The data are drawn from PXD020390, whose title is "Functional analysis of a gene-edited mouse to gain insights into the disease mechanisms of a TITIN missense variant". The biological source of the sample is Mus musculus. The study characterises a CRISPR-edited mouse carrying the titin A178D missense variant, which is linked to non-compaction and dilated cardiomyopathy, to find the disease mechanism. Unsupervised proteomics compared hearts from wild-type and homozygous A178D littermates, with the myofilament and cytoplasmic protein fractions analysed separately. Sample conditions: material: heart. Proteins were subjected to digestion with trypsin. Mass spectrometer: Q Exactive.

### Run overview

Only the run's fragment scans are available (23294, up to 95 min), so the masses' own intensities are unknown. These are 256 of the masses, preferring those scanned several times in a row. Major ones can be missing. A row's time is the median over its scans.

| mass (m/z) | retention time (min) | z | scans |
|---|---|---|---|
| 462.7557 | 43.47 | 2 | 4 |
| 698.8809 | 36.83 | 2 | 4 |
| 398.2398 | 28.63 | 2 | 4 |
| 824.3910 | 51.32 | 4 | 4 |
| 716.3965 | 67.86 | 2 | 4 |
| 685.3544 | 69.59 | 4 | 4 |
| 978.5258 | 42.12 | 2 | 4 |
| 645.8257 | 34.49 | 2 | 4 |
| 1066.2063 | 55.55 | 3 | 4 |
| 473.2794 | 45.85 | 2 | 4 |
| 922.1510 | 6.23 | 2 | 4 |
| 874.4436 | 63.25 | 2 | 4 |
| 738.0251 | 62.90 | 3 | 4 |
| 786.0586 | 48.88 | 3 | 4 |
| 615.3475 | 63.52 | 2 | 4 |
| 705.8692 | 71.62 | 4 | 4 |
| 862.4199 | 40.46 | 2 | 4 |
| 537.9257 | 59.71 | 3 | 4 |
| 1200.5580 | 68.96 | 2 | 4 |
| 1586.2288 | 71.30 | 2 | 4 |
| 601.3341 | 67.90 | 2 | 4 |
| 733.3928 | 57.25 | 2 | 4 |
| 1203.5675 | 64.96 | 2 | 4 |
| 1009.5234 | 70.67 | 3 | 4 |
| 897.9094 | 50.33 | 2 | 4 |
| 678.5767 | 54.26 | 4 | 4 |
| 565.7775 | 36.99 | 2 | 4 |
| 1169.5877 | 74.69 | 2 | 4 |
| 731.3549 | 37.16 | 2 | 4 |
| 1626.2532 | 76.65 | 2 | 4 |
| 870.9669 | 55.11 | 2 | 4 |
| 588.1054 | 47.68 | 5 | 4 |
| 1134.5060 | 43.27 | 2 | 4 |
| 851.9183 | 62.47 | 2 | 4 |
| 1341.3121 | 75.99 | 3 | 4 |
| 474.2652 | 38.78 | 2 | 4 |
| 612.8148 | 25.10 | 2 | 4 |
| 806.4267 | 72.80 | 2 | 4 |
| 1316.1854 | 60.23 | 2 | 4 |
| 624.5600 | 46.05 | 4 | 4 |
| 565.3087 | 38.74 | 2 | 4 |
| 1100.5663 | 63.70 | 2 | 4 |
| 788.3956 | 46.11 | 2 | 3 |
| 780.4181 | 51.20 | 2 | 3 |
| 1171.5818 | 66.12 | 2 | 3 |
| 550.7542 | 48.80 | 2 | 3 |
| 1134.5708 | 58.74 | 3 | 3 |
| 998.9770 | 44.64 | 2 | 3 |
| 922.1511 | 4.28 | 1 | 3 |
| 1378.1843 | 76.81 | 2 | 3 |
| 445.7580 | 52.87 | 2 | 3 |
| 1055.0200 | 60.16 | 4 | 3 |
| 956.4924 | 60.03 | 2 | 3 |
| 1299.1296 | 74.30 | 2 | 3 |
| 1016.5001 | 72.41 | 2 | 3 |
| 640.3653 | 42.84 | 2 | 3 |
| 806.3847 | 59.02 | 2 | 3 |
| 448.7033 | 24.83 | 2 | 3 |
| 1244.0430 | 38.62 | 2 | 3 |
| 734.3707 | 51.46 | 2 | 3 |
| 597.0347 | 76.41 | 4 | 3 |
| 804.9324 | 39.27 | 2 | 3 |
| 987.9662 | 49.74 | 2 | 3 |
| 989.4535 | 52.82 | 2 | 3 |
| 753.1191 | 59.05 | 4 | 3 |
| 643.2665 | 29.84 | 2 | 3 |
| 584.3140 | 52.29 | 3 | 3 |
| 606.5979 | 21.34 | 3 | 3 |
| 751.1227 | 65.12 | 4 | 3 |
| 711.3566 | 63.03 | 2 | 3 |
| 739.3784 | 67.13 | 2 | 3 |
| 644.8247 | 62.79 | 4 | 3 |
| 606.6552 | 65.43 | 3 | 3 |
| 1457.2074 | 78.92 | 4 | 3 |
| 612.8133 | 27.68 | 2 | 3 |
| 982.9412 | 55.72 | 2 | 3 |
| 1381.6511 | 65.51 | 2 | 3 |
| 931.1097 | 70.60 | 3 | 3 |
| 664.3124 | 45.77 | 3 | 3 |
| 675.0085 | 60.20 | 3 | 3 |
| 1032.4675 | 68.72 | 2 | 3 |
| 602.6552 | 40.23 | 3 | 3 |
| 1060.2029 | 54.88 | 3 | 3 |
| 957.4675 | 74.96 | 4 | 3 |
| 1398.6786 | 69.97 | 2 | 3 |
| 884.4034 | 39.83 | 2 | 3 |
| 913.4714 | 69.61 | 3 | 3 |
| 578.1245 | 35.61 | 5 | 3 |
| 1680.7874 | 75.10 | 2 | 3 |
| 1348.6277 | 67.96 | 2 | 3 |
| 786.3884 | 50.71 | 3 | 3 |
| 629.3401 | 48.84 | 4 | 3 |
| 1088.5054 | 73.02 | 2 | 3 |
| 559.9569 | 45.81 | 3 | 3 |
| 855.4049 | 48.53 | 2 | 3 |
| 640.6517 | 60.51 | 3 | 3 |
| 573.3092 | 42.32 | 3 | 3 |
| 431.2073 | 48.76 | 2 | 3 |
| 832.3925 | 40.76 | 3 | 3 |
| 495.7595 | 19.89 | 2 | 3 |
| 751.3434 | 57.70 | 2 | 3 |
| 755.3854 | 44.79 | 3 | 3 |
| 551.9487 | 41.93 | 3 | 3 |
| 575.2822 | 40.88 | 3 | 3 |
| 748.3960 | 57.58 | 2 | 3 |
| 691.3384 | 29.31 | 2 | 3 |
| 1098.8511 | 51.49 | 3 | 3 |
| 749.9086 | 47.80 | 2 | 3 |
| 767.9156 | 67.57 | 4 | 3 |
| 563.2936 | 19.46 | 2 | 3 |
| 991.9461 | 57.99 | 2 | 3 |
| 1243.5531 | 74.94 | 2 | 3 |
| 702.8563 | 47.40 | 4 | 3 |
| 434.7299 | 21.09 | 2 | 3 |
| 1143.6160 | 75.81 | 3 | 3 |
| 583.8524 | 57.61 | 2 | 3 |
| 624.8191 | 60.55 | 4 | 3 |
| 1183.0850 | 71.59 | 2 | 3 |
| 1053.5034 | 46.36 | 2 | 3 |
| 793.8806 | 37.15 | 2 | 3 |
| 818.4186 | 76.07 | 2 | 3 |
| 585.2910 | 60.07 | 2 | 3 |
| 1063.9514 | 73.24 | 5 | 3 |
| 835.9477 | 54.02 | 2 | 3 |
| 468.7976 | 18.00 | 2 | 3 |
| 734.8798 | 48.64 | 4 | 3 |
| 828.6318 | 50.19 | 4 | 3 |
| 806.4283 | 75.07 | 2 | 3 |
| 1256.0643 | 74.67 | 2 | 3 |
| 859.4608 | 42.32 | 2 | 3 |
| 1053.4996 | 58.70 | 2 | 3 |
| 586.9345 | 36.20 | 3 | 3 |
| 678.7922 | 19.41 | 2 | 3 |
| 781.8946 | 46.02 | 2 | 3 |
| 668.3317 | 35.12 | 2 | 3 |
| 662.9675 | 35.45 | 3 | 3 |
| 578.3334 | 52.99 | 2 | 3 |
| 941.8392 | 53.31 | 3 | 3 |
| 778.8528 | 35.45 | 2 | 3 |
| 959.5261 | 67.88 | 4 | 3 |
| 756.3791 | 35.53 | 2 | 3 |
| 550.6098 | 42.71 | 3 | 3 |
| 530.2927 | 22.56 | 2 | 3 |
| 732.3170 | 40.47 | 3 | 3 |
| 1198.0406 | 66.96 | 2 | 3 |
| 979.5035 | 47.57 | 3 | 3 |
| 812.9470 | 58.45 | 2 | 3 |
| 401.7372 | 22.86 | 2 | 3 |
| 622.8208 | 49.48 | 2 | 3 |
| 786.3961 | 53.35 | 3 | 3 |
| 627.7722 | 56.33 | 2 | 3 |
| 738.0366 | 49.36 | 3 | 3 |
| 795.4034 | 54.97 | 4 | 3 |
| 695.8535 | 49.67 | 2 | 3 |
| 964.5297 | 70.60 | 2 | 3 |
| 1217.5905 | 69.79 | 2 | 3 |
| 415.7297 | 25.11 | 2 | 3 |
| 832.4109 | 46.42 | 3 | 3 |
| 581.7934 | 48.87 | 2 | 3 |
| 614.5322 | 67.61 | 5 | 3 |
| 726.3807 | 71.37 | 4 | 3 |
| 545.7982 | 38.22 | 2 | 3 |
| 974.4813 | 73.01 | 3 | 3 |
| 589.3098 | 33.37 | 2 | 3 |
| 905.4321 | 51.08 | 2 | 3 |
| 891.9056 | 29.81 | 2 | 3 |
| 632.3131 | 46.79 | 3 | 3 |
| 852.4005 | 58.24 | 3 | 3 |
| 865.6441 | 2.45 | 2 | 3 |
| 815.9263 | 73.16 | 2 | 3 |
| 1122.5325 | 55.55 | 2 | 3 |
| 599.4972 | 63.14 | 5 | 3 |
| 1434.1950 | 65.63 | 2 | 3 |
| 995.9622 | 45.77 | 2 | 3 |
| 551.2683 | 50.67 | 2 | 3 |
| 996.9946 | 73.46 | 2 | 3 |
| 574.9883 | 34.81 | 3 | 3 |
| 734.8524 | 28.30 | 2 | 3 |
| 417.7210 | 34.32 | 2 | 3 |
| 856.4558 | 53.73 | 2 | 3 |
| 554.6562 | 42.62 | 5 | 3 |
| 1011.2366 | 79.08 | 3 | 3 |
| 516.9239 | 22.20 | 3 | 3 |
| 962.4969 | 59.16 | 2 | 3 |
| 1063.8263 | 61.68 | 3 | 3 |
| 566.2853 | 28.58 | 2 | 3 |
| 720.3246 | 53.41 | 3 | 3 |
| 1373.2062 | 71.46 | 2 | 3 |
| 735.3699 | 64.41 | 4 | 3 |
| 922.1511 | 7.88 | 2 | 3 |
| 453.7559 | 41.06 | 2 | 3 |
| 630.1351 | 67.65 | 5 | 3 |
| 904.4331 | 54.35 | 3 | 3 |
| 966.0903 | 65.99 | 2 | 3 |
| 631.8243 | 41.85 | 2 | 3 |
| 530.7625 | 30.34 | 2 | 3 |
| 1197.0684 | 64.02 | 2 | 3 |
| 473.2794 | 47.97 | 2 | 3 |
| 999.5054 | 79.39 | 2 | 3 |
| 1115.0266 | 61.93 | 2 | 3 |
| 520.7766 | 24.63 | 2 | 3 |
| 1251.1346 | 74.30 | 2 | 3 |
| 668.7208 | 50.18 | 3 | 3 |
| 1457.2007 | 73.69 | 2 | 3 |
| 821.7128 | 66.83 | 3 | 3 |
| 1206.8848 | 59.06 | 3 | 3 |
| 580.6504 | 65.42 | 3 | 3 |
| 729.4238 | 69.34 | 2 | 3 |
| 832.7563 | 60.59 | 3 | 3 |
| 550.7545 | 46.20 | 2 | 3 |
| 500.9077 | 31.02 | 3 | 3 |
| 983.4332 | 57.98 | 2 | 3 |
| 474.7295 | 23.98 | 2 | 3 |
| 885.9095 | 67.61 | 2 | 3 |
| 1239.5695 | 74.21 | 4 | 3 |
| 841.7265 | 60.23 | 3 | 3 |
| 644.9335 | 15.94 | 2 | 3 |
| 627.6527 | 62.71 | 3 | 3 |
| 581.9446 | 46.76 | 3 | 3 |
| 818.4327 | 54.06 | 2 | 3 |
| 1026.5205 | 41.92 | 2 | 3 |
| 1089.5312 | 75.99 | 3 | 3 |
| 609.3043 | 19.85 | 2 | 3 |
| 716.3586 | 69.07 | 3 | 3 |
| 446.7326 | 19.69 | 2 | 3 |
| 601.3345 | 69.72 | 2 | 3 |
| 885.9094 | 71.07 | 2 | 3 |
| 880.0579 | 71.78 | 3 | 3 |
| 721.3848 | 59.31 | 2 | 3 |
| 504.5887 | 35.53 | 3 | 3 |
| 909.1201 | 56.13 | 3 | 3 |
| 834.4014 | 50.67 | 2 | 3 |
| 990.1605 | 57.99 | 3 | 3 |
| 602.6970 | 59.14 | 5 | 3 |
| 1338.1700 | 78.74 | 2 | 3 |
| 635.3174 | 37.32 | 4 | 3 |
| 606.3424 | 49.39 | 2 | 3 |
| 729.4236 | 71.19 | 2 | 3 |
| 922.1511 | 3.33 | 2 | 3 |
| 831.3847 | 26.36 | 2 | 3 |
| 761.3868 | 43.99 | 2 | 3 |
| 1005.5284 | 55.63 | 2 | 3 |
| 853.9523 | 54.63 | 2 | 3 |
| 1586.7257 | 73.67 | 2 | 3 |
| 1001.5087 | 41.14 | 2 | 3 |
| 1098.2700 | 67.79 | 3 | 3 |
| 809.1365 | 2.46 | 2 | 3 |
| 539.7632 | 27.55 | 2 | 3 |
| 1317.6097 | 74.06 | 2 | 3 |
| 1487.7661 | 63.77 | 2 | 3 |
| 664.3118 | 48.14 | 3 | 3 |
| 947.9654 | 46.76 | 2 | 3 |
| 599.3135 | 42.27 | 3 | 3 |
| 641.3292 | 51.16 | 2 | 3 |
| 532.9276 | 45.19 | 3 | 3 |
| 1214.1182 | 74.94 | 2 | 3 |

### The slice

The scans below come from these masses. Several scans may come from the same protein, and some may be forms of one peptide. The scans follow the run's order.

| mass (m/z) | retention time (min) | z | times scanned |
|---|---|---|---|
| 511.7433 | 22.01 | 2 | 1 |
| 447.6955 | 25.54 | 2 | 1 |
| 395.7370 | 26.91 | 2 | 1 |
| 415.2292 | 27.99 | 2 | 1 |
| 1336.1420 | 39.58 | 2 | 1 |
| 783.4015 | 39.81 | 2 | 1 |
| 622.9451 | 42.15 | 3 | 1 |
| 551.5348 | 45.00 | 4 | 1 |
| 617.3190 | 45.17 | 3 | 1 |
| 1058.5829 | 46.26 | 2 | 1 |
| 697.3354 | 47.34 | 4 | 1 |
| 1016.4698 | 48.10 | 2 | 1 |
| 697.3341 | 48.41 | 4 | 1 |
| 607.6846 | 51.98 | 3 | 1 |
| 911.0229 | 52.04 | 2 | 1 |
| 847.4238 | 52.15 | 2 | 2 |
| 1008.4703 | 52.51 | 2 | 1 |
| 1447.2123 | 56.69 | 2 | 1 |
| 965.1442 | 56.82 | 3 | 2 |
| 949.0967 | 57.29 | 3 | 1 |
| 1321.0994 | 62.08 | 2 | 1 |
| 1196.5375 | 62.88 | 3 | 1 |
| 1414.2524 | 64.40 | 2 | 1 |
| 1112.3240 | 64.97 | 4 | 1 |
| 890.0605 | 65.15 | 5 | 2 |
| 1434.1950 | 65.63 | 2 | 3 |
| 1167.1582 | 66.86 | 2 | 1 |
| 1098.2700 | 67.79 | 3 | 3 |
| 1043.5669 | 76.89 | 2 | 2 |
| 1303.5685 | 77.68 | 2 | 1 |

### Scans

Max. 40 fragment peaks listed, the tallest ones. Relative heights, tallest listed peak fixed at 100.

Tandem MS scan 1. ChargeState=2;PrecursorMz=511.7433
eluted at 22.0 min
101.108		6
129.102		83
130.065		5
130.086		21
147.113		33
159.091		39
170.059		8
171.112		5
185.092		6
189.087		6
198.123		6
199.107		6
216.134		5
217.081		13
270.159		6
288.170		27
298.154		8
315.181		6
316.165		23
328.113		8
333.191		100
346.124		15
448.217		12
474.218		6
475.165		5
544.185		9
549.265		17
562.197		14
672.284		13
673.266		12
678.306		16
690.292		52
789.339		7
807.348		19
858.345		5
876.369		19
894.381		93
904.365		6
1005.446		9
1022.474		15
ID: KSEETDWK
Match probability: 99%
Could also be: nothing close
Source protein: Titin (Ttn, A2ASS6)
Marked peaks: 147.113: y1 | 333.191: y2 | 448.217: y3 | 549.265: y4 | 678.306: y5 | 807.348: y6 | 894.381: y7 | 216.134: b2 | 474.218: b4 | 690.292: b6 | 876.369: b7 | 129.102: y1-H2O | 130.086: y1-NH3 | 315.181: y2-H2O | 316.165: y2-NH3 | 789.339: y6-H2O | 198.123: b2-H2O | 199.107: b2-NH3 | 672.284: b6-H2O | 673.266: b6-NH3 | 101.108: a1 | 1022.474: precursor | 189.087: int SE-CO | 217.081: int SE | 328.113: int SEE-H2O | 346.124: int SEE | 475.165: int EETD | 159.091: imm W

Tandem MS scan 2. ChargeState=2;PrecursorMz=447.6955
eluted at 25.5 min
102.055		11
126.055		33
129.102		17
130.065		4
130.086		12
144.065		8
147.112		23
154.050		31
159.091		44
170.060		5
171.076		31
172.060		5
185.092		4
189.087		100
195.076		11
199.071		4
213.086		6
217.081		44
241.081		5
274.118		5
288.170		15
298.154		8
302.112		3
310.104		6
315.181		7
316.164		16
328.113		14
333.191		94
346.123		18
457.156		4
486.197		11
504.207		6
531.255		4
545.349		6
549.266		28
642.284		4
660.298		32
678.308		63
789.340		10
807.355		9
Against scan 1, the neutral mass is about 128.10 Da lighter. Recurring here: scan 1's y1, y2, y4, y5 and y6. Moved by the same mass: scan 1's b4 to 346.123 (b3 here).
ID: SEETDWK
Match probability: 99%
Could also be: nothing close
Source protein: Titin (Ttn, A2ASS6)
Marked peaks: 147.112: y1 | 333.191: y2 | 549.266: y4 | 678.308: y5 | 807.355: y6 | 217.081: b2 | 346.123: b3 | 129.102: y1-H2O | 130.086: y1-NH3 | 315.181: y2-H2O | 316.164: y2-NH3 | 531.255: y4-H2O | 660.298: y5-H2O | 789.340: y6-H2O | 199.071: b2-H2O | 328.113: b3-H2O | 189.087: a2 | 274.118: int DW-CO | 302.112: int DW | 102.055: imm E | 159.091: imm W

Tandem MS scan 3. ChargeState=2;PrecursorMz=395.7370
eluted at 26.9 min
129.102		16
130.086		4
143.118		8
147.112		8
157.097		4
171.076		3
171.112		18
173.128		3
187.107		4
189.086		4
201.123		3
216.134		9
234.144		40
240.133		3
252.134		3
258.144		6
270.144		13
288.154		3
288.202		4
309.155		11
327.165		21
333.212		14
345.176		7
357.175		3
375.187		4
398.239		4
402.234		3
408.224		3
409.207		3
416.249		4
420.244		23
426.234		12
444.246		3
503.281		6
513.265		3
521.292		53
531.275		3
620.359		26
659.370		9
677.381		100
ID: LGVTSVSK
Match probability: 99%
Could also be: nothing close
Source protein: Titin (Ttn, A2ASS6)
Marked peaks: 147.112: y1 | 234.144: y2 | 333.212: y3 | 420.244: y4 | 521.292: y5 | 620.359: y6 | 677.381: y7 | 171.112: b2 | 129.102: y1-H2O | 130.086: y1-NH3 | 216.134: y2-H2O | 402.234: y4-H2O | 503.281: y5-H2O | 659.370: y7-H2O | 143.118: a2 | 157.097: int GV | 171.076: int TS-H2O | 173.128: int VT-CO | 187.107: int SV | 189.086: int TS | 201.123: int VT | 240.133: int GVT-H2O | 258.144: int GVT | 270.144: int VTS-H2O | 288.154: int VTS | 345.176: int GVTS | 375.187: int TSVS

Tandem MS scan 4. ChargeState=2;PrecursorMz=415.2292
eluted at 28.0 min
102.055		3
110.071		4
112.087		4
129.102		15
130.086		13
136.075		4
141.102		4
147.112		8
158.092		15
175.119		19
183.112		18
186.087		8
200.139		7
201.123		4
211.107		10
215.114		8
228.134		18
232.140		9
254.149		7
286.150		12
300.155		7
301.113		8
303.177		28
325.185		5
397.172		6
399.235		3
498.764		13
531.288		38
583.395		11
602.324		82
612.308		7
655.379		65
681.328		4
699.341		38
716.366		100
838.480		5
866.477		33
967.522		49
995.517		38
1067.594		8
ID: INADIAGR
Match probability: 99%
Could also be: nothing close
Source protein: Titin (Ttn, A2ASS6)
Marked peaks: 175.119: y1 | 232.140: y2 | 303.177: y3 | 531.288: y5 | 602.324: y6 | 716.366: y7 | 228.134: b2 | 158.092: y1-NH3 | 215.114: y2-NH3 | 286.150: y3-NH3 | 399.235: y4-NH3 | 699.341: y7-NH3 | 211.107: b2-NH3 | 397.172: b4-NH3 | 200.139: a2 | 186.087: int NA | 300.155: int ADI | 301.113: int NAD | 112.087: imm R-NH3

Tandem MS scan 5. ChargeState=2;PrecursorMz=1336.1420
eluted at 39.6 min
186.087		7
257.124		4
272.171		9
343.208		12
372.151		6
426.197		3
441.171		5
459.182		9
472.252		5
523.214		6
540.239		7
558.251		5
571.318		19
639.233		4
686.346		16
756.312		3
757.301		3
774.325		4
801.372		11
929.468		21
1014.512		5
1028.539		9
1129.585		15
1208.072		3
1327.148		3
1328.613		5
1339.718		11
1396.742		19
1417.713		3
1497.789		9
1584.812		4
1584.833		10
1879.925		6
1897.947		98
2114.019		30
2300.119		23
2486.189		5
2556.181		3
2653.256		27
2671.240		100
ID: NAADSVSEPSESTGPITVKDDVEAPR
Match probability: 99%
Could also be: nothing close
Source protein: Titin (Ttn, A2ASS6)
Marked peaks: 272.171: y2 | 343.208: y3 | 472.252: y4 | 571.318: y5 | 686.346: y6 | 801.372: y7 | 929.468: y8 | 1028.539: y9 | 1129.585: y10 | 1339.718: y12 | 1396.742: y13 | 1497.789: y14 | 1584.833: y15 | 1897.947: y18 | 2114.019: y20 | 2300.119: y22 | 1208.072: y23 2+ | 2486.189: y24 | 186.087: b2 | 257.124: b3 | 372.151: b4 | 459.182: b5 | 558.251: b6 | 774.325: b8 | 1879.925: y18-H2O | 441.171: b5-H2O | 540.239: b6-H2O | 756.312: b8-H2O | 757.301: b8-NH3

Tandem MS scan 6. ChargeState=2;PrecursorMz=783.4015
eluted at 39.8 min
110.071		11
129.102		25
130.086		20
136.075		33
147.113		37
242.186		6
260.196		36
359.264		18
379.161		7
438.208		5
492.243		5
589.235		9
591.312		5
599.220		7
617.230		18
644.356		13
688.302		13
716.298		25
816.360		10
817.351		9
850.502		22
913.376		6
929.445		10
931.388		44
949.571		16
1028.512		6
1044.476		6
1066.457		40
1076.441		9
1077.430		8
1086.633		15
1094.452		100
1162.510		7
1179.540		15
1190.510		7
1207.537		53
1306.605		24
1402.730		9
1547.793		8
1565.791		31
ID: YDGGSHVTNYIVLK
Match probability: 99%
Could also be: nothing close
Source protein: Titin (Ttn, A2ASS6)
Marked peaks: 147.113: y1 | 260.196: y2 | 359.264: y3 | 850.502: y7 | 949.571: y8 | 1086.633: y9 | 644.356: y12 2+ | 1402.730: y13 | 617.230: b6 | 716.298: b7 | 817.351: b8 | 931.388: b9 | 1094.452: b10 | 1207.537: b11 | 1306.605: b12 | 129.102: y1-H2O | 130.086: y1-NH3 | 242.186: y2-H2O | 599.220: b6-H2O | 913.376: b9-H2O | 1076.441: b10-H2O | 1077.430: b10-NH3 | 1190.510: b11-NH3 | 589.235: a6 | 688.302: a7 | 1066.457: a10 | 1179.540: a11 | 1565.791: precursor | 379.161: int TNY | 492.243: int TNYI | 110.071: imm H | 136.075: imm Y

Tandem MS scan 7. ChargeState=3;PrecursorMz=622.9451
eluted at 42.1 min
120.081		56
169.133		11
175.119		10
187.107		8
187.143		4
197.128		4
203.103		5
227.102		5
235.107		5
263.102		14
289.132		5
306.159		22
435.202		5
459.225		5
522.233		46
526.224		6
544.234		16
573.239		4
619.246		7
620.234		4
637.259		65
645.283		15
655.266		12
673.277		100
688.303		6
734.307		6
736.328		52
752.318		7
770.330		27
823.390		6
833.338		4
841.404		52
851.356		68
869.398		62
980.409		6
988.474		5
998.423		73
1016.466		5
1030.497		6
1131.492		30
ID: EREEEPVFDVDSEMR
Match probability: 99%
Could also be: nothing close
Source protein: Titin (Ttn, A2ASS6)
Marked peaks: 175.119: y1 | 306.159: y2 | 435.202: y3 | 522.233: y4 | 637.259: y5 | 736.328: y6 | 851.356: y7 | 998.423: y8 | 544.234: b4 | 673.277: b5 | 770.330: b6 | 869.398: b7 | 1016.466: b8 | 1131.492: b9 | 289.132: y2-NH3 | 619.246: y5-H2O | 620.234: y5-NH3 | 833.338: y7-H2O | 980.409: y8-H2O | 526.224: b4-H2O | 655.266: b5-H2O | 752.318: b6-H2O | 645.283: a5 | 841.404: a7 | 988.474: a8 | 169.133: int PV-CO | 197.128: int PV | 227.102: int EP | 235.107: int FD-CO | 263.102: int FD | 459.225: int PVFD | 120.081: imm F

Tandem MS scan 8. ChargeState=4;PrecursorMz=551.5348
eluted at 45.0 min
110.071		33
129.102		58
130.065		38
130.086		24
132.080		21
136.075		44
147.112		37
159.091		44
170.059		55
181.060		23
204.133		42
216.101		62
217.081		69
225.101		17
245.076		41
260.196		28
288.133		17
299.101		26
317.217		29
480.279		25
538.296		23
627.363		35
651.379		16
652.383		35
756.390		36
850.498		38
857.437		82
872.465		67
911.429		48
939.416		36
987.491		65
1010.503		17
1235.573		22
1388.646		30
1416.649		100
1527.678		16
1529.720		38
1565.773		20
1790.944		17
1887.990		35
Relative to scan 6, the neutral mass is about 637.32 Da heavier. The peaks in common include scan 6's y1, y2 and y7.
ID: WEPPKYDGGSHVTNYIVLK
Match probability: 90%
Could also be: nothing close
Source protein: Titin (Ttn, A2ASS6)
Marked peaks: 147.112: y1 | 260.196: y2 | 850.498: y7 | 1790.944: y16 | 1887.990: y17 | 129.102: y1-H2O | 130.086: y1-NH3 | 288.133: a2 | 110.071: imm H | 136.075: imm Y | 159.091: imm W

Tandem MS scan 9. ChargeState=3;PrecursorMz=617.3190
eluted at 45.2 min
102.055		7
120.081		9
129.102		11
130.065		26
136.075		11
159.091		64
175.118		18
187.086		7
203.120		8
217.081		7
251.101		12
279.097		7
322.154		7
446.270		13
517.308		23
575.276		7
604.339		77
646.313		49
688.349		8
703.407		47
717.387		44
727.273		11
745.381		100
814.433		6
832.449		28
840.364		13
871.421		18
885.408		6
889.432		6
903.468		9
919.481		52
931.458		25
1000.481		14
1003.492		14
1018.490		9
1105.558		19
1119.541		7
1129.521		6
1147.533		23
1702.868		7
ID: RETSTAVWSEVSATVAR
Match probability: 99%
Could also be: nothing close
Source protein: Titin (Ttn, A2ASS6)
Marked peaks: 175.118: y1 | 446.270: y4 | 517.308: y5 | 604.339: y6 | 703.407: y7 | 832.449: y8 | 919.481: y9 | 1105.558: y10 | 575.276: b5 | 646.313: b6 | 745.381: b7 | 931.458: b8 | 1018.490: b9 | 1147.533: b10 | 814.433: y8-H2O | 1000.481: b9-H2O | 1129.521: b10-H2O | 717.387: a7 | 903.468: a8 | 1119.541: a10 | 217.081: int SE | 102.055: imm E | 159.091: imm W

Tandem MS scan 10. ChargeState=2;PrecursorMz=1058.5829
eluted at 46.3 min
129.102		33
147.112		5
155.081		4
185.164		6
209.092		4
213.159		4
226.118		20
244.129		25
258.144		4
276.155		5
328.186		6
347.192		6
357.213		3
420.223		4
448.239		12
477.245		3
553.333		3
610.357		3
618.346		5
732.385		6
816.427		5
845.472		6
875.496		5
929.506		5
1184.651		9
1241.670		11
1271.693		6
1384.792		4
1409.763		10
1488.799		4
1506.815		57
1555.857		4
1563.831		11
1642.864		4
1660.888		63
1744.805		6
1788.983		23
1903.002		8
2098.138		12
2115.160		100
ID: VLDKPGPPAGPLEINGLTAEK
Match probability: 99%
Could also be: nothing close
Source protein: Titin (Ttn, A2ASS6)
Marked peaks: 147.112: y1 | 276.155: y2 | 347.192: y3 | 448.239: y4 | 618.346: y6 | 732.385: y7 | 845.472: y8 | 1184.651: y11 | 1241.670: y12 | 1409.763: y14 | 1506.815: y15 | 1563.831: y16 | 1660.888: y17 | 1788.983: y18 | 213.159: b2 | 328.186: b3 | 553.333: b5 | 610.357: b6 | 875.496: b9 | 1271.693: b13 | 1384.792: b14 | 1555.857: b16 | 129.102: y1-H2O | 258.144: y2-H2O | 1488.799: y15-H2O | 1642.864: y17-H2O | 185.164: a2 | 155.081: int PG | 226.118: int PAG | 244.129: int DK | 357.213: int LDK | 420.223: int PGPPA | 477.245: int PGPPAG

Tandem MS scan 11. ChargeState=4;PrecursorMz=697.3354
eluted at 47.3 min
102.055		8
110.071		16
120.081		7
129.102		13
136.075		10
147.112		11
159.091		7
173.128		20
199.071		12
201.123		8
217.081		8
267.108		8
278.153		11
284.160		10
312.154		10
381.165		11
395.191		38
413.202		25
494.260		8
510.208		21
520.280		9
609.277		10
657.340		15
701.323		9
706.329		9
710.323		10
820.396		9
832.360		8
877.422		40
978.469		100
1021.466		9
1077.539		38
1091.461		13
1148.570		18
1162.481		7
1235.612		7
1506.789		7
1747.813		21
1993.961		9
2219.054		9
ID: ESITVGWHEPVSN(deam)GGSAVTGYHLEMK
Match probability: 50%
Could also be: ESITVGWHEPVSNGGSAVTGYHLEMK at M+1 [35%]
The extra dalton could be deamidation or an isotope peak.
Source protein: Titin (Ttn, A2ASS6), if the peptide is right
Marked peaks for the first candidate: 147.112: y1 | 278.153: y2 | 520.280: y4 | 657.340: y5 | 820.396: y6 | 877.422: y7 | 978.469: y8 | 1077.539: y9 | 1148.570: y10 | 1747.813: y17 | 217.081: b2 | 1235.612: b11 | 129.102: y1-H2O | 199.071: b2-H2O | 312.154: b3-H2O | 413.202: b4-H2O | 1021.466: b9-H2O | 710.323: b13-H2O 2+ | 102.055: a1 | 173.128: int SI-CO | 201.123: int SI | 267.108: int HE | 284.160: int PVS | 381.165: int GWH | 510.208: int GWHE | 110.071: imm H | 136.075: imm Y | 159.091: imm W

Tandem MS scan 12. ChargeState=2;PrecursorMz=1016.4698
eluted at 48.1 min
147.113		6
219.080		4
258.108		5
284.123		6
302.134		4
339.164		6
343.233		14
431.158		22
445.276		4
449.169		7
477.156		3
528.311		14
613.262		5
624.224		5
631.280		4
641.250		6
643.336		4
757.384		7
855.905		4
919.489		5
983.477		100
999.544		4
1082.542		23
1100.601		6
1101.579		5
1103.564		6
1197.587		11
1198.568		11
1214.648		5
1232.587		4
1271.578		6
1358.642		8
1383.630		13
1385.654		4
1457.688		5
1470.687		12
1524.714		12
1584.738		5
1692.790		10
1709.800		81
ID: ETAM(ox)LSWDVPENDGGAPVK
Match probability: 99%
Could also be: nothing close
Source protein: Titin (Ttn, A2ASS6)
Marked peaks: 147.113: y1 | 343.233: y3 | 528.311: y6 | 643.336: y7 | 757.384: y8 | 983.477: y10 | 1082.542: y11 | 1197.587: y12 | 1383.630: y13 | 1470.687: y14 | 302.134: b3 | 449.169: b4 | 284.123: b3-H2O | 431.158: b4-H2O | 631.280: b6-H2O | 219.080: int AM(ox)

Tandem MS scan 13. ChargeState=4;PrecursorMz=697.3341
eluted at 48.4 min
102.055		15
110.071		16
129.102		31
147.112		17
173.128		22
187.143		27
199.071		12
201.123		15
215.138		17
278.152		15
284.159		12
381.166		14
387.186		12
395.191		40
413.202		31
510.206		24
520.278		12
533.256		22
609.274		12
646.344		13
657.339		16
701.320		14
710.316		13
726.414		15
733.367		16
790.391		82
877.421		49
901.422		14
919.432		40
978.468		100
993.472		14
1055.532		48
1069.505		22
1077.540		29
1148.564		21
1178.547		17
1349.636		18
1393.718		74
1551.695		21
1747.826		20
ID: ESITVGWHEPVSN(deam)GGSAVTGYHLEMK
Match probability: 80%
Could also be: nothing close
Source protein: Titin (Ttn, A2ASS6), if the peptide is right
Marked peaks: 147.112: y1 | 278.152: y2 | 520.278: y4 | 657.339: y5 | 877.421: y7 | 978.468: y8 | 1077.540: y9 | 1148.564: y10 | 1349.636: y13 | 1747.826: y17 | 1178.547: y22 2+ | 1551.695: b15 | 129.102: y1-H2O | 199.071: b2-H2O | 413.202: b4-H2O | 102.055: a1 | 284.159: int PVS | 381.166: int GWH | 510.206: int GWHE | 110.071: imm H

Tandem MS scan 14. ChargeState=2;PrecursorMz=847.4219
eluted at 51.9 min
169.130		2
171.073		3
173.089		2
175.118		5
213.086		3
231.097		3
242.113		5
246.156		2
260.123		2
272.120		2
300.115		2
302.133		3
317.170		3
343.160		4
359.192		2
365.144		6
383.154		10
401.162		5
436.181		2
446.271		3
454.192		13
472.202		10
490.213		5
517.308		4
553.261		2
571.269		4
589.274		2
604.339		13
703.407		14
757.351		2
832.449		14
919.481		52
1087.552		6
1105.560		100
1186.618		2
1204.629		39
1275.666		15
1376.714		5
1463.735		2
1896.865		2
Compared with scan 9, the neutral mass is about 156.11 Da lighter. Recurring here: scan 9's y1, y4, y5, y6, y7, y8, y9 and y10. Shifted by that mass: that scan's b6 to 490.213 (b5 here).
ID: ETSTAVWSEVSATVAR
Match probability: 99%
Could also be: nothing close
Source protein: Titin (Ttn, A2ASS6)
Marked peaks: 175.118: y1 | 246.156: y2 | 446.271: y4 | 517.308: y5 | 604.339: y6 | 703.407: y7 | 832.449: y8 | 919.481: y9 | 1105.560: y10 | 1204.629: y11 | 1275.666: y12 | 1376.714: y13 | 1463.735: y14 | 231.097: b2 | 490.213: b5 | 1087.552: y10-H2O | 1186.618: y11-H2O | 213.086: b2-H2O | 300.115: b3-H2O | 401.162: b4-H2O | 472.202: b5-H2O | 571.269: b6-H2O | 757.351: b7-H2O | 242.113: int STA-H2O | 260.123: int STA | 359.192: int STAV

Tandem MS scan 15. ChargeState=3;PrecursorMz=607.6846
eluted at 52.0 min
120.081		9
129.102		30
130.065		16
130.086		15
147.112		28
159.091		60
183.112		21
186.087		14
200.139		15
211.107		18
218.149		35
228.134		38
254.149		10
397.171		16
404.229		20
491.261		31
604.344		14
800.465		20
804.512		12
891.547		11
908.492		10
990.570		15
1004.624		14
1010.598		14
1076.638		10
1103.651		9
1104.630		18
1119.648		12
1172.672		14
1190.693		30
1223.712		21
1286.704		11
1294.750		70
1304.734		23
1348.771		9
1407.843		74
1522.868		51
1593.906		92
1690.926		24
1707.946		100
Relative to scan 4, the neutral mass is about 991.59 Da heavier. The peaks in common include scan 4's b2. Moved by the same mass: scan 4's y2 to 1223.712 (y11 here), y3 to 1294.750 (y12 here), y5 to 1522.868 (y14 here), y6 to 1593.906 (y15 here), y7 to 1707.946 (y16 here).
ID: INADIAGRPLPVISWAK
Match probability: 99%
Could also be: nothing close
Source protein: Titin (Ttn, A2ASS6)
Marked peaks: 147.112: y1 | 218.149: y2 | 404.229: y3 | 491.261: y4 | 604.344: y5 | 800.465: y7 | 1010.598: y9 | 1223.712: y11 | 1294.750: y12 | 1407.843: y13 | 1522.868: y14 | 1593.906: y15 | 1707.946: y16 | 228.134: b2 | 908.492: b9 | 129.102: y1-H2O | 130.086: y1-NH3 | 1690.926: y16-NH3 | 211.107: b2-NH3 | 397.171: b4-NH3 | 200.139: a2 | 186.087: int NA | 159.091: imm W

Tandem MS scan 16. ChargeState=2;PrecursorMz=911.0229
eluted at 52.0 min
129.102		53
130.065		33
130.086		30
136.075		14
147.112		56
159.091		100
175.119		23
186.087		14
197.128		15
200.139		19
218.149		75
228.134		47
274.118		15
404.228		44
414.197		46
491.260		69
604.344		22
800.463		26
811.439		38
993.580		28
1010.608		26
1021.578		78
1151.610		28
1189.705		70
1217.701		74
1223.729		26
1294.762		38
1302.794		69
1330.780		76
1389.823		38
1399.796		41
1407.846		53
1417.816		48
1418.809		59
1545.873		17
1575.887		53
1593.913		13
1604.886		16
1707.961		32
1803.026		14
Same neutral mass as scan 15, at another charge and at about the same time. Shared peaks include scan 15's y5, y7, y9, y11, y12, y13, y15 and y16.
ID: INADIAGRPLPVISWAK
Match probability: 99%
Could also be: nothing close
Source protein: Titin (Ttn, A2ASS6)
Marked peaks: 147.112: y1 | 218.149: y2 | 404.228: y3 | 491.260: y4 | 604.344: y5 | 800.463: y7 | 1010.608: y9 | 1223.729: y11 | 1294.762: y12 | 1407.846: y13 | 1593.913: y15 | 1707.961: y16 | 228.134: b2 | 414.197: b4 | 811.439: b8 | 1021.578: b10 | 1217.701: b12 | 1330.780: b13 | 1417.816: b14 | 129.102: y1-H2O | 130.086: y1-NH3 | 993.580: y9-NH3 | 1389.823: y13-H2O | 1575.887: y15-H2O | 1399.796: b14-H2O | 200.139: a2 | 1189.705: a12 | 1302.794: a13 | 186.087: int NA | 197.128: int PV | 274.118: int SW | 159.091: imm W | 1418.809: b14 13C

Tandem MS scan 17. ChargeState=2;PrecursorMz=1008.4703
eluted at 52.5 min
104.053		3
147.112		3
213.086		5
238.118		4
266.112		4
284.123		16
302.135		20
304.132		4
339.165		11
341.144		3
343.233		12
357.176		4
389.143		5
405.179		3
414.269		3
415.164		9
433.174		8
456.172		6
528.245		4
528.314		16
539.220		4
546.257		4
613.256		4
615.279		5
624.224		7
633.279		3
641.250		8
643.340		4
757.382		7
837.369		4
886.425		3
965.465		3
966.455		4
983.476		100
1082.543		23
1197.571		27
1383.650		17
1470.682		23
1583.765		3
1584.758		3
Relative to scan 12, this peptide measures about 16.00 Da lighter. The peaks in common include that scan's y6, y7, y8, y10, y11, y12, y13 and y14. Moved by the same mass: that scan's b4 to 433.174.
ID: ETAMLSWDVPENDGGAPVK
Match probability: 99%
Could also be: nothing close
Source protein: Titin (Ttn, A2ASS6)
Marked peaks: 147.112: y1 | 343.233: y3 | 414.269: y4 | 528.314: y6 | 643.340: y7 | 757.382: y8 | 886.425: y9 | 983.476: y10 | 1082.543: y11 | 1197.571: y12 | 1383.650: y13 | 1470.682: y14 | 1583.765: y15 | 302.135: b3 | 433.174: b4 | 546.257: b5 | 965.465: y10-H2O | 966.455: y10-NH3 | 213.086: b2-H2O | 284.123: b3-H2O | 415.164: b4-H2O | 528.245: b5-H2O | 615.279: b6-H2O | 405.179: a4 | 304.132: int TAM | 341.144: int PEN | 389.143: int SWD | 456.172: int PEND | 104.053: imm M | 1584.758: y15 13C

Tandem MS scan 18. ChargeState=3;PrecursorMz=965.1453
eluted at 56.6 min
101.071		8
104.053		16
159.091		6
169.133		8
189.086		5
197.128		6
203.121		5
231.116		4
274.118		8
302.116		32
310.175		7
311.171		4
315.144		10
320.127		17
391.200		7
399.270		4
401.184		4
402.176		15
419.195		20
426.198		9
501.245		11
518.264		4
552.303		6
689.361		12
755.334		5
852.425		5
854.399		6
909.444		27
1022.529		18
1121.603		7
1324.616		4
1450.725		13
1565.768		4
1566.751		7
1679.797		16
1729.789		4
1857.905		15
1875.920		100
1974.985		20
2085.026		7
ID: STMVVSWQVPVNDGGSQVIGYHLEYK
Match probability: 99%
Could also be: nothing close
Source protein: Titin (Ttn, A2ASS6)
Marked peaks: 310.175: y2 | 552.303: y4 | 689.361: y5 | 852.425: y6 | 909.444: y7 | 1022.529: y8 | 1121.603: y9 | 1450.725: y13 | 1565.768: y14 | 1679.797: y15 | 1875.920: y17 | 1974.985: y18 | 189.086: b2 | 320.127: b3 | 419.195: b4 | 518.264: b5 | 1857.905: y17-H2O | 2085.026: y19-H2O | 302.116: b3-H2O | 401.184: b4-H2O | 391.200: a4 | 169.133: int VP-CO | 197.128: int VP | 203.121: int MV-CO | 231.116: int MV | 274.118: int SW | 311.171: int PVN | 315.144: int WQ | 402.176: int SWQ | 426.198: int PVND | 501.245: int VSWQ | 101.071: imm Q | 104.053: imm M | 159.091: imm W

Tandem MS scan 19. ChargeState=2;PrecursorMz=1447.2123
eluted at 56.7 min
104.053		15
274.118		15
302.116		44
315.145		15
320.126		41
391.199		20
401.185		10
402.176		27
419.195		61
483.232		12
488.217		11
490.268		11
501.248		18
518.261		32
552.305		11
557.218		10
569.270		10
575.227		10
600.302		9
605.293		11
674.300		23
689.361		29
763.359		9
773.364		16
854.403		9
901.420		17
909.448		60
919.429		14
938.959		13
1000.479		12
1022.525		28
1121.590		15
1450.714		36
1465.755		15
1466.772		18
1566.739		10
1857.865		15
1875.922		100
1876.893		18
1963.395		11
Same neutral mass as scan 18, at another charge and at about the same time. The peaks in common include scan 18's b5, y4, y5, y7, y8, y9, y13 and y17.
ID: STMVVSWQVPVNDGGSQVIGYHLEYK
Match probability: 90%
Could also be: nothing close
Source protein: Titin (Ttn, A2ASS6)
Marked peaks: 552.305: y4 | 689.361: y5 | 909.448: y7 | 1022.525: y8 | 1121.590: y9 | 1450.714: y13 | 1875.922: y17 | 320.126: b3 | 419.195: b4 | 518.261: b5 | 605.293: b6 | 919.429: b8 | 302.116: b3-H2O | 401.185: b4-H2O | 773.364: b7-H2O | 901.420: b8-H2O | 1000.479: b9-H2O | 391.199: a4 | 490.268: a5 | 274.118: int SW | 315.145: int WQ | 402.176: int SWQ | 104.053: imm M

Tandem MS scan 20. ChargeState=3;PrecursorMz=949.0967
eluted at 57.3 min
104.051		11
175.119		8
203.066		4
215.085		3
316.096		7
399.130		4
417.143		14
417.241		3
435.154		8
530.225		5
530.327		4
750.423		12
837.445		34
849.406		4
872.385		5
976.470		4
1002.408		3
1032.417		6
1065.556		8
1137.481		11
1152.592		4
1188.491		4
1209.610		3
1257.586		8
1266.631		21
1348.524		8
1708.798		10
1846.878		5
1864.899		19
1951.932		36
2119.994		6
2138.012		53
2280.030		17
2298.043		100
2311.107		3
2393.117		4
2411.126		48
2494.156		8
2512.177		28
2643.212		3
ID: DSMTLC(cam)WSRPETDGGSDISGYIIER
Match probability: 99%
Could also be: nothing close
Source protein: Titin (Ttn, A2ASS6)
Marked peaks: 175.119: y1 | 417.241: y3 | 530.327: y4 | 837.445: y7 | 1065.556: y9 | 1152.592: y10 | 1209.610: y11 | 1266.631: y12 | 1708.798: y16 | 1864.899: y17 | 1951.932: y18 | 976.470: y18 2+ | 2138.012: y19 | 2298.043: y20 | 2411.126: y21 | 2512.177: y22 | 2643.212: y23 | 203.066: b2 | 435.154: b4 | 1137.481: b9 | 1846.878: y17-H2O | 2119.994: y19-H2O | 2280.030: y20-H2O | 2393.117: y21-H2O | 2494.156: y22-H2O | 316.096: b3-H2O | 417.143: b4-H2O | 530.225: b5-H2O | 104.051: imm M

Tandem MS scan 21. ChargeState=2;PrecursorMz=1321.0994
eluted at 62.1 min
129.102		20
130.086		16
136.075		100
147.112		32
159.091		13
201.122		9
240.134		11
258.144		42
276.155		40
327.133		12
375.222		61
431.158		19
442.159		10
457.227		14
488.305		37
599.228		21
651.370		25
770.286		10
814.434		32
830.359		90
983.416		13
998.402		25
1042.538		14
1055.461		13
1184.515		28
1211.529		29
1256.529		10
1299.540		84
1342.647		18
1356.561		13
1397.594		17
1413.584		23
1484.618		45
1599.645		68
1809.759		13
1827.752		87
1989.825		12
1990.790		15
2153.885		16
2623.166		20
ID: C(pyrocam)SLSWGRPQEDGGADIDYYIVEK
Match probability: 70%
Could also be: nothing close
Source protein: Titin (Ttn, A2ASS6), if the peptide is right
Marked peaks: 147.112: y1 | 276.155: y2 | 375.222: y3 | 488.305: y4 | 651.370: y5 | 814.434: y6 | 1042.538: y8 | 1342.647: y12 | 431.158: b4 | 830.359: b7 | 1055.461: b9 | 1184.515: b10 | 1299.540: b11 | 1356.561: b12 | 1413.584: b13 | 1484.618: b14 | 1599.645: b15 | 1827.752: b17 | 2153.885: b19 | 129.102: y1-H2O | 130.086: y1-NH3 | 258.144: y2-H2O | 599.228: b5-H2O | 1809.759: b17-H2O | 201.122: int SL | 327.133: int YY | 442.159: int DYY | 136.075: imm Y | 159.091: imm W

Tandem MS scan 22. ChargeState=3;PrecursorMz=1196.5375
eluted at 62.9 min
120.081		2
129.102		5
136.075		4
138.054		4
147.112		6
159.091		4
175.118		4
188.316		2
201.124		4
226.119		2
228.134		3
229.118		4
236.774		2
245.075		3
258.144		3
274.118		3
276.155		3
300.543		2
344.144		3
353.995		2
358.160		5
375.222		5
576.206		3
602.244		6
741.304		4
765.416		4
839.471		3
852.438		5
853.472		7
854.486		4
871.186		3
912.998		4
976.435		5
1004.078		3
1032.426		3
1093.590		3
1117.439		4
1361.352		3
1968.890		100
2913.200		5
ID: IDEVSC(cam)DNVSISWNPPEYDGGC(cam)QISNYIVEK
Match probability: 90%
Could also be: nothing close
Source protein: Titin (Ttn, A2ASS6)
Marked peaks: 147.112: y1 | 276.155: y2 | 375.222: y3 | 765.416: y6 | 852.438: y7 | 1093.590: y9 | 1968.890: y17 | 229.118: b2 | 358.160: b3 | 1032.426: b9 | 129.102: y1-H2O | 258.144: y2-H2O | 976.435: y17-NH3 2+ | 201.124: a2 | 245.075: int DE | 274.118: int SW | 344.144: int DEV | 602.244: int PPEYD | 136.075: imm Y | 159.091: imm W

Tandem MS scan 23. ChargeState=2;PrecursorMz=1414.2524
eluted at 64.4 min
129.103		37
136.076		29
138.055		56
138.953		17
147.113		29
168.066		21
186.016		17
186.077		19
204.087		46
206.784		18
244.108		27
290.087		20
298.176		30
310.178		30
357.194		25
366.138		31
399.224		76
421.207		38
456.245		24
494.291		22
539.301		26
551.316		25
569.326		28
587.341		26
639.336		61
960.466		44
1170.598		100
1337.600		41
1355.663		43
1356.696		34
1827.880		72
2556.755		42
ID: TTITIGWVKPLFDGGAPITGYTVEYK
Match probability: 90%
Could also be: nothing close
Source protein: Titin (Ttn, A2ASS6)
Marked peaks: 147.113: y1 | 310.178: y2 | 639.336: y5 | 960.466: y8 | 1170.598: y10 | 1355.663: y13 | 1827.880: y17 | 587.341: b6 | 129.103: y1-H2O | 421.207: y3-H2O | 298.176: b3-H2O | 399.224: b4-H2O | 569.326: b6-H2O | 244.108: int GW | 357.194: int IGW | 136.076: imm Y

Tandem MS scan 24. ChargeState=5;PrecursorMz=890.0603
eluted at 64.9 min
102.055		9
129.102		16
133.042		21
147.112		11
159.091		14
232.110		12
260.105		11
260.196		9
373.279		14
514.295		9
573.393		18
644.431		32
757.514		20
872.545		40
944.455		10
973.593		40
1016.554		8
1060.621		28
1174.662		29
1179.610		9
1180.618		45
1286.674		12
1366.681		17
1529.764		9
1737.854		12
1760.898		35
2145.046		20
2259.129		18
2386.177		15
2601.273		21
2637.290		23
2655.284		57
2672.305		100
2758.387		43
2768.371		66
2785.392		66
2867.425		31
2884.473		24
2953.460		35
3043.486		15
ID: AGISGKPEPTIEWYKDDKELQTNALVC(cam)VENSTDLASILIK
Match probability: 99%
Could also be: nothing close
Source protein: Titin (Ttn, A2ASS6)
Marked peaks: 147.112: y1 | 260.196: y2 | 373.279: y3 | 573.393: y5 | 644.431: y6 | 757.514: y7 | 872.545: y8 | 973.593: y9 | 1060.621: y10 | 1174.662: y11 | 514.295: b6 | 1180.618: b12 | 1529.764: b14 | 944.455: b17 2+ | 2145.046: b19 | 2386.177: b21 | 2601.273: b23 | 2672.305: b24 | 2785.392: b25 | 2884.473: b26 | 129.102: y1-H2O | 1286.674: y12-NH3 | 2655.284: b24-NH3 | 2768.371: b25-NH3 | 2867.425: b26-NH3 | 232.110: int VC(cam)-CO | 260.105: int VC(cam) | 102.055: imm E | 133.042: imm C(cam) | 159.091: imm W

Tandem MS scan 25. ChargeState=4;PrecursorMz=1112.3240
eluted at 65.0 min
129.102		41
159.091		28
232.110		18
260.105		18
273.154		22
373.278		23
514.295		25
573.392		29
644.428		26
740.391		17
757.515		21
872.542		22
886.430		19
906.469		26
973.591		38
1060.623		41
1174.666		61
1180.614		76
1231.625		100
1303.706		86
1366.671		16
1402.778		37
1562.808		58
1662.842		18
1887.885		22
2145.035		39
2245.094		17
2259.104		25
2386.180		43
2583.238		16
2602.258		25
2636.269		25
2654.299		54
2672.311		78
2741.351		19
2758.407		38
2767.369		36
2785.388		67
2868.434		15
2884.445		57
Same neutral mass as scan 24, in a different charge state and at about the same time. Shared peaks include scan 24's y3, y5, y6, y7, y8, y9, y10 and y11.
ID: AGISGKPEPTIEWYKDDKELQTNALVC(cam)VENSTDLASILIK
Match probability: 90%
Could also be: nothing close
Source protein: Titin (Ttn, A2ASS6)
Marked peaks: 373.278: y3 | 573.392: y5 | 644.428: y6 | 757.515: y7 | 872.542: y8 | 973.591: y9 | 1060.623: y10 | 1174.666: y11 | 1303.706: y12 | 1402.778: y13 | 1562.808: y14 | 514.295: b6 | 740.391: b8 | 1180.614: b12 | 1887.885: b17 | 2145.035: b19 | 2386.180: b21 | 2672.311: b24 | 2785.388: b25 | 2884.445: b26 | 129.102: y1-H2O | 2583.238: b23-H2O | 2654.299: b24-H2O | 2767.369: b25-H2O | 232.110: int VC(cam)-CO | 260.105: int VC(cam) | 273.154: int SGK | 159.091: imm W

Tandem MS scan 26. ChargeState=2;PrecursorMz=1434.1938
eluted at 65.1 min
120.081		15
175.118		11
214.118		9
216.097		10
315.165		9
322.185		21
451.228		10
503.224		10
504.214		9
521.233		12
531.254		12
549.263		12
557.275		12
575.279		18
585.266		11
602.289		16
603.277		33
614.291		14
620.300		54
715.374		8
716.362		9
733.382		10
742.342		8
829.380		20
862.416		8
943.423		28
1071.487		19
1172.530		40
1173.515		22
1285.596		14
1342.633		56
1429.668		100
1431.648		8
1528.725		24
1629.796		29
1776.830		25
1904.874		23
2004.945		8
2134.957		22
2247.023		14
ID: ASFTNVIETQFTVSGLTQNSQYEFR
Match probability: 99%
Could also be: nothing close
Source protein: Titin (Ttn, A2ASS6)
Marked peaks: 175.118: y1 | 322.185: y2 | 451.228: y3 | 614.291: y4 | 742.342: y5 | 829.380: y6 | 943.423: y7 | 1071.487: y8 | 1172.530: y9 | 1285.596: y10 | 1342.633: y11 | 1429.668: y12 | 1528.725: y13 | 1629.796: y14 | 1776.830: y15 | 521.233: b5 | 620.300: b6 | 733.382: b7 | 862.416: b8 | 503.224: b5-H2O | 504.214: b5-NH3 | 602.289: b6-H2O | 603.277: b6-NH3 | 715.374: b7-H2O | 716.362: b7-NH3 | 214.118: int NV | 216.097: int TN | 315.165: int TNV | 120.081: imm F

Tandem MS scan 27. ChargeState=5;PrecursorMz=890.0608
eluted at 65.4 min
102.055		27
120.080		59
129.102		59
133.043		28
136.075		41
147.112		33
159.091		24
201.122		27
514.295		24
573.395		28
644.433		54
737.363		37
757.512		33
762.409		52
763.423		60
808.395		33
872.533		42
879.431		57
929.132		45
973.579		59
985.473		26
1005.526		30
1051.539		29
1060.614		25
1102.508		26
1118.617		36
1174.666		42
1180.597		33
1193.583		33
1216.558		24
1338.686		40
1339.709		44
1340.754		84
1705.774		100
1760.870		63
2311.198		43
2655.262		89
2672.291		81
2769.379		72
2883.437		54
Same neutral mass as scan 25, at another charge and at about the same time. The peaks in common include that scan's b24, y5, y6, y7, y8, y9, y10 and y11.
ID: AGISGKPEPTIEWYKDDKELQTNALVC(cam)VENSTDLASILIK
Match probability: 90%
Could also be: nothing close
Source protein: Titin (Ttn, A2ASS6)
Marked peaks: 147.112: y1 | 573.395: y5 | 644.433: y6 | 757.512: y7 | 872.533: y8 | 973.579: y9 | 1060.614: y10 | 1174.666: y11 | 514.295: b6 | 1180.597: b12 | 1193.583: b21 2+ | 2672.291: b24 | 929.132: b25 3+ | 129.102: y1-H2O | 2655.262: b24-NH3 | 102.055: imm E | 133.043: imm C(cam) | 136.075: imm Y | 159.091: imm W

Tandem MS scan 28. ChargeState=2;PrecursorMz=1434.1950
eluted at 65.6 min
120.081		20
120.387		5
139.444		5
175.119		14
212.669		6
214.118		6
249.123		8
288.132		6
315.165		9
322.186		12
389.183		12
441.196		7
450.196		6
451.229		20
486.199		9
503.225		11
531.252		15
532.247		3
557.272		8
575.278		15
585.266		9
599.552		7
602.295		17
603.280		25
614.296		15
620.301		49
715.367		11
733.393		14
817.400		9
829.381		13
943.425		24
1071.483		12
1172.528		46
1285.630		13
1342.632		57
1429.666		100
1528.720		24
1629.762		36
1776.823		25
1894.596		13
The same precursor as scan 26. The peaks in common include scan 26's y4, y6, y7, y8, y9, y11, y12 and y13.
ID: ASFTNVIETQFTVSGLTQNSQYEFR
Match probability: 99%
Could also be: nothing close
Source protein: Titin (Ttn, A2ASS6)
Marked peaks: 175.119: y1 | 322.186: y2 | 451.229: y3 | 614.296: y4 | 829.381: y6 | 943.425: y7 | 1071.483: y8 | 1172.528: y9 | 1342.632: y11 | 1429.666: y12 | 1528.720: y13 | 620.301: b6 | 733.393: b7 | 288.132: b3-H2O | 389.183: b4-H2O | 503.225: b5-H2O | 602.295: b6-H2O | 603.280: b6-NH3 | 715.367: b7-H2O | 214.118: int NV | 249.123: int FT | 315.165: int TNV | 450.196: int SFTN | 120.081: imm F

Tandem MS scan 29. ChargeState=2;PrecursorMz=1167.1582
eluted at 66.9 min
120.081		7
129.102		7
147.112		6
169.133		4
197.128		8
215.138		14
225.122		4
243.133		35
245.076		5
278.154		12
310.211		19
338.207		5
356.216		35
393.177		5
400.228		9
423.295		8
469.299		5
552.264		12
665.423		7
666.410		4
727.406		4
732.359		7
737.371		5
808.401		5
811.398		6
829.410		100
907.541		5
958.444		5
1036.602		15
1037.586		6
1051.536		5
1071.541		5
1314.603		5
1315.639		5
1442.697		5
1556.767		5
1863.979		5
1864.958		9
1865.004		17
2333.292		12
ID: ELLLPVLIKDQLEPPEIDMK
Match probability: 99%
Could also be: nothing close
Source protein: Titin (Ttn, A2ASS6)
Marked peaks: 147.112: y1 | 278.154: y2 | 393.177: y3 | 732.359: y6 | 829.410: y7 | 958.444: y8 | 1071.541: y9 | 1314.603: y11 | 1442.697: y12 | 1865.004: y16 | 243.133: b2 | 356.216: b3 | 469.299: b4 | 665.423: b6 | 129.102: y1-H2O | 811.398: y7-H2O | 1037.586: y18-NH3 2+ | 225.122: b2-H2O | 338.207: b3-H2O | 215.138: a2 | 2333.292: precursor | 169.133: int PV-CO | 197.128: int PV | 310.211: int LPV | 423.295: int LLPV | 552.264: int PPEID

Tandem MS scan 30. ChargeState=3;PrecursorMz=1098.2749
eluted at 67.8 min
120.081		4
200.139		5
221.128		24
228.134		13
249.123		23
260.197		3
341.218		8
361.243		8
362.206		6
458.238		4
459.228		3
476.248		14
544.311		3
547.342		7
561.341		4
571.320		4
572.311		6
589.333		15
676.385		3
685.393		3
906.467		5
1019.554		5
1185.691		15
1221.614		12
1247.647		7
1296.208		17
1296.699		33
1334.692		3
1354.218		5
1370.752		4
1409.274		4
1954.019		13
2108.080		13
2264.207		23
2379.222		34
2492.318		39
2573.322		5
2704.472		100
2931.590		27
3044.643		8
ID: TFINIIVLDRPGPPTGPVAISDITEESVTLK
Match probability: 99%
Could also be: nothing close
Source protein: Titin (Ttn, A2ASS6)
Marked peaks: 260.197: y2 | 361.243: y3 | 547.342: y5 | 676.385: y6 | 906.467: y8 | 1019.554: y9 | 1221.614: y11 | 1334.692: y12 | 1954.019: y19 | 2108.080: y21 | 2264.207: y22 | 2379.222: y23 | 2492.318: y24 | 1296.208: y25 2+ | 2704.472: y26 | 1409.274: y27 2+ | 2931.590: y28 | 3044.643: y29 | 249.123: b2 | 362.206: b3 | 476.248: b4 | 589.333: b5 | 1185.691: b10 | 458.238: b4-H2O | 459.228: b4-NH3 | 571.320: b5-H2O | 572.311: b5-NH3 | 685.393: b6-NH3 | 221.128: a2 | 561.341: a5 | 200.139: int IN-CO | 228.134: int IN | 341.218: int INI | 120.081: imm F | 1296.699: y25 2+ 13C

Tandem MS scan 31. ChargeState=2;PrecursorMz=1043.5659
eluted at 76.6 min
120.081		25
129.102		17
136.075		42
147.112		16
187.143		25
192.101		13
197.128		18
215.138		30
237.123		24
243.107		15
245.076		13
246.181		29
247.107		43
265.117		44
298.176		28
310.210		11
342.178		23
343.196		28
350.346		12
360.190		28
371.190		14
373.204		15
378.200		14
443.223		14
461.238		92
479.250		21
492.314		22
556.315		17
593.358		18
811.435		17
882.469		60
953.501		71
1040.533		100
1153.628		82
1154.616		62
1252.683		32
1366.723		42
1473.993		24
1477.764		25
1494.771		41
ID: YTLTIQNVLSAASMTFVVK
Match probability: 99%
Could also be: nothing close
Source protein: Titin (Ttn, A2ASS6)
Marked peaks: 147.112: y1 | 246.181: y2 | 492.314: y4 | 593.358: y5 | 811.435: y7 | 882.469: y8 | 953.501: y9 | 1040.533: y10 | 1153.628: y11 | 1252.683: y12 | 1366.723: y13 | 1494.771: y14 | 265.117: b2 | 378.200: b3 | 479.250: b4 | 129.102: y1-H2O | 1477.764: y14-NH3 | 247.107: b2-H2O | 360.190: b3-H2O | 461.238: b4-H2O | 237.123: a2 | 187.143: int TL-CO | 197.128: int TL-H2O | 215.138: int TL | 243.107: int QN | 342.178: int QNV | 343.196: int TIQ | 120.081: imm F | 136.075: imm Y

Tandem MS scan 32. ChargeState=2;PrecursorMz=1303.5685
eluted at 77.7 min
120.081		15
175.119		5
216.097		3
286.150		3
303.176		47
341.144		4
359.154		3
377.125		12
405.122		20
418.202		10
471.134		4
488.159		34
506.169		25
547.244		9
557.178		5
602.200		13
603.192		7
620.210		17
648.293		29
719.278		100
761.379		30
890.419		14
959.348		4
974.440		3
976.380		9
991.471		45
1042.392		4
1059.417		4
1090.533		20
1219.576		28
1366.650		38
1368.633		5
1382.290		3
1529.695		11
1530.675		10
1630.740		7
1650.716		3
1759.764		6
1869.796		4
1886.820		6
ID: C(cam)N(-nh3)FTNVQETYFEVTELTEDQR
Match probability: 75%
Could also be: nothing close
Source protein: Titin (Ttn, A2ASS6), if the peptide is right
Marked peaks: 175.119: y1 | 303.176: y2 | 418.202: y3 | 547.244: y4 | 648.293: y5 | 761.379: y6 | 890.419: y7 | 991.471: y8 | 1090.533: y9 | 1219.576: y10 | 1366.650: y11 | 1529.695: y12 | 1630.740: y13 | 405.122: b3 | 506.169: b4 | 620.210: b5 | 719.278: b6 | 976.380: b8 | 286.150: y2-NH3 | 974.440: y8-NH3 | 488.159: b4-H2O | 602.200: b5-H2O | 959.348: b8-NH3 | 1059.417: b9-H2O | 377.125: a3 | 216.097: int TN | 341.144: int QET-H2O | 359.154: int QET | 120.081: imm F

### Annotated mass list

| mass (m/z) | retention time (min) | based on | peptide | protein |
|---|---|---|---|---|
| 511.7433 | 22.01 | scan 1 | KSEETDWK | Ttn |
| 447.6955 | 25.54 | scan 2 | SEETDWK | Ttn |
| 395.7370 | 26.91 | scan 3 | LGVTSVSK | Ttn |
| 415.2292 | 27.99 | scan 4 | INADIAGR | Ttn |
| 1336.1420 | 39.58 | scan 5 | NAADSVSEPSESTGPITVKDDVEAPR | Ttn |
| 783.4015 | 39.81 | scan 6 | YDGGSHVTNYIVLK | Ttn |
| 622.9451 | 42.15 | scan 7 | EREEEPVFDVDSEMR | Ttn |
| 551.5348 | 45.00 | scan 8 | WEPPKYDGGSHVTNYIVLK | Ttn |
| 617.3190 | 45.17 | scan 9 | RETSTAVWSEVSATVAR | Ttn |
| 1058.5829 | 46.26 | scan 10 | VLDKPGPPAGPLEINGLTAEK | Ttn |
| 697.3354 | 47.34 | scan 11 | ESITVGWHEPVSN(deam)GGSAVTGYHLEMK (only a guess) | Ttn, if the peptide is right |
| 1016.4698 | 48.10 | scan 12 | ETAM(ox)LSWDVPENDGGAPVK | Ttn |
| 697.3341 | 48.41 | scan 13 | ESITVGWHEPVSN(deam)GGSAVTGYHLEMK (uncertain) | Ttn, if the peptide is right |
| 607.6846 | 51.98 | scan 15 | INADIAGRPLPVISWAK | Ttn |
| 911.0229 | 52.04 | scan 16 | INADIAGRPLPVISWAK | Ttn |
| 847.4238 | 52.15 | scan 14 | ETSTAVWSEVSATVAR | Ttn |
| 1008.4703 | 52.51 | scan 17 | ETAMLSWDVPENDGGAPVK | Ttn |
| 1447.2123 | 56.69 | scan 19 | STMVVSWQVPVNDGGSQVIGYHLEYK | Ttn |
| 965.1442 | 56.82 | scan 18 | STMVVSWQVPVNDGGSQVIGYHLEYK | Ttn |
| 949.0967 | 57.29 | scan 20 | DSMTLC(cam)WSRPETDGGSDISGYIIER | Ttn |
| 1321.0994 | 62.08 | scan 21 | C(pyrocam)SLSWGRPQEDGGADIDYYIVEK (uncertain) | Ttn, if the peptide is right |
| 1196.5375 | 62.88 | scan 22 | IDEVSC(cam)DNVSISWNPPEYDGGC(cam)QISNYIVEK | Ttn |
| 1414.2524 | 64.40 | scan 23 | TTITIGWVKPLFDGGAPITGYTVEYK | Ttn |
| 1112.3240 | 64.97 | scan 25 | AGISGKPEPTIEWYKDDKELQTNALVC(cam)VENSTDLASILIK | Ttn |
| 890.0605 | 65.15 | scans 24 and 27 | AGISGKPEPTIEWYKDDKELQTNALVC(cam)VENSTDLASILIK | Ttn |
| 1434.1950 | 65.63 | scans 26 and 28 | ASFTNVIETQFTVSGLTQNSQYEFR | Ttn |
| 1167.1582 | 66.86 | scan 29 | ELLLPVLIKDQLEPPEIDMK | Ttn |
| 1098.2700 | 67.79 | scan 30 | TFINIIVLDRPGPPTGPVAISDITEESVTLK | Ttn |
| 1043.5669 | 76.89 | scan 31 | YTLTIQNVLSAASMTFVVK | Ttn |
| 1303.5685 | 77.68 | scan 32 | C(cam)N(-nh3)FTNVQETYFEVTELTEDQR (uncertain) | Ttn, if the peptide is right |

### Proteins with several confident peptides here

- Scans 1, 2, 3, 4, 5, 6, 7, 8, 9, 10, 12, 14, 15, 16, 17, 18, 19, 20, 22, 23, 24, 25, 26, 27, 28, 29, 30 and 31: 22 peptides of Titin (Ttn, A2ASS6). These scans cover residues 27285-27315, 27390-27415, 27552-27577, 27598-27614, 27668-27688, 27786-27810, 27887-27920, 27968-27982, 28044-28062, 28081-28099, 28170-28177, 28249-28268, 28349-28415, 28606-28630 and 28683-28722 of its 35213 residues. Scans 11, 13, 21 and 32 may belong here too.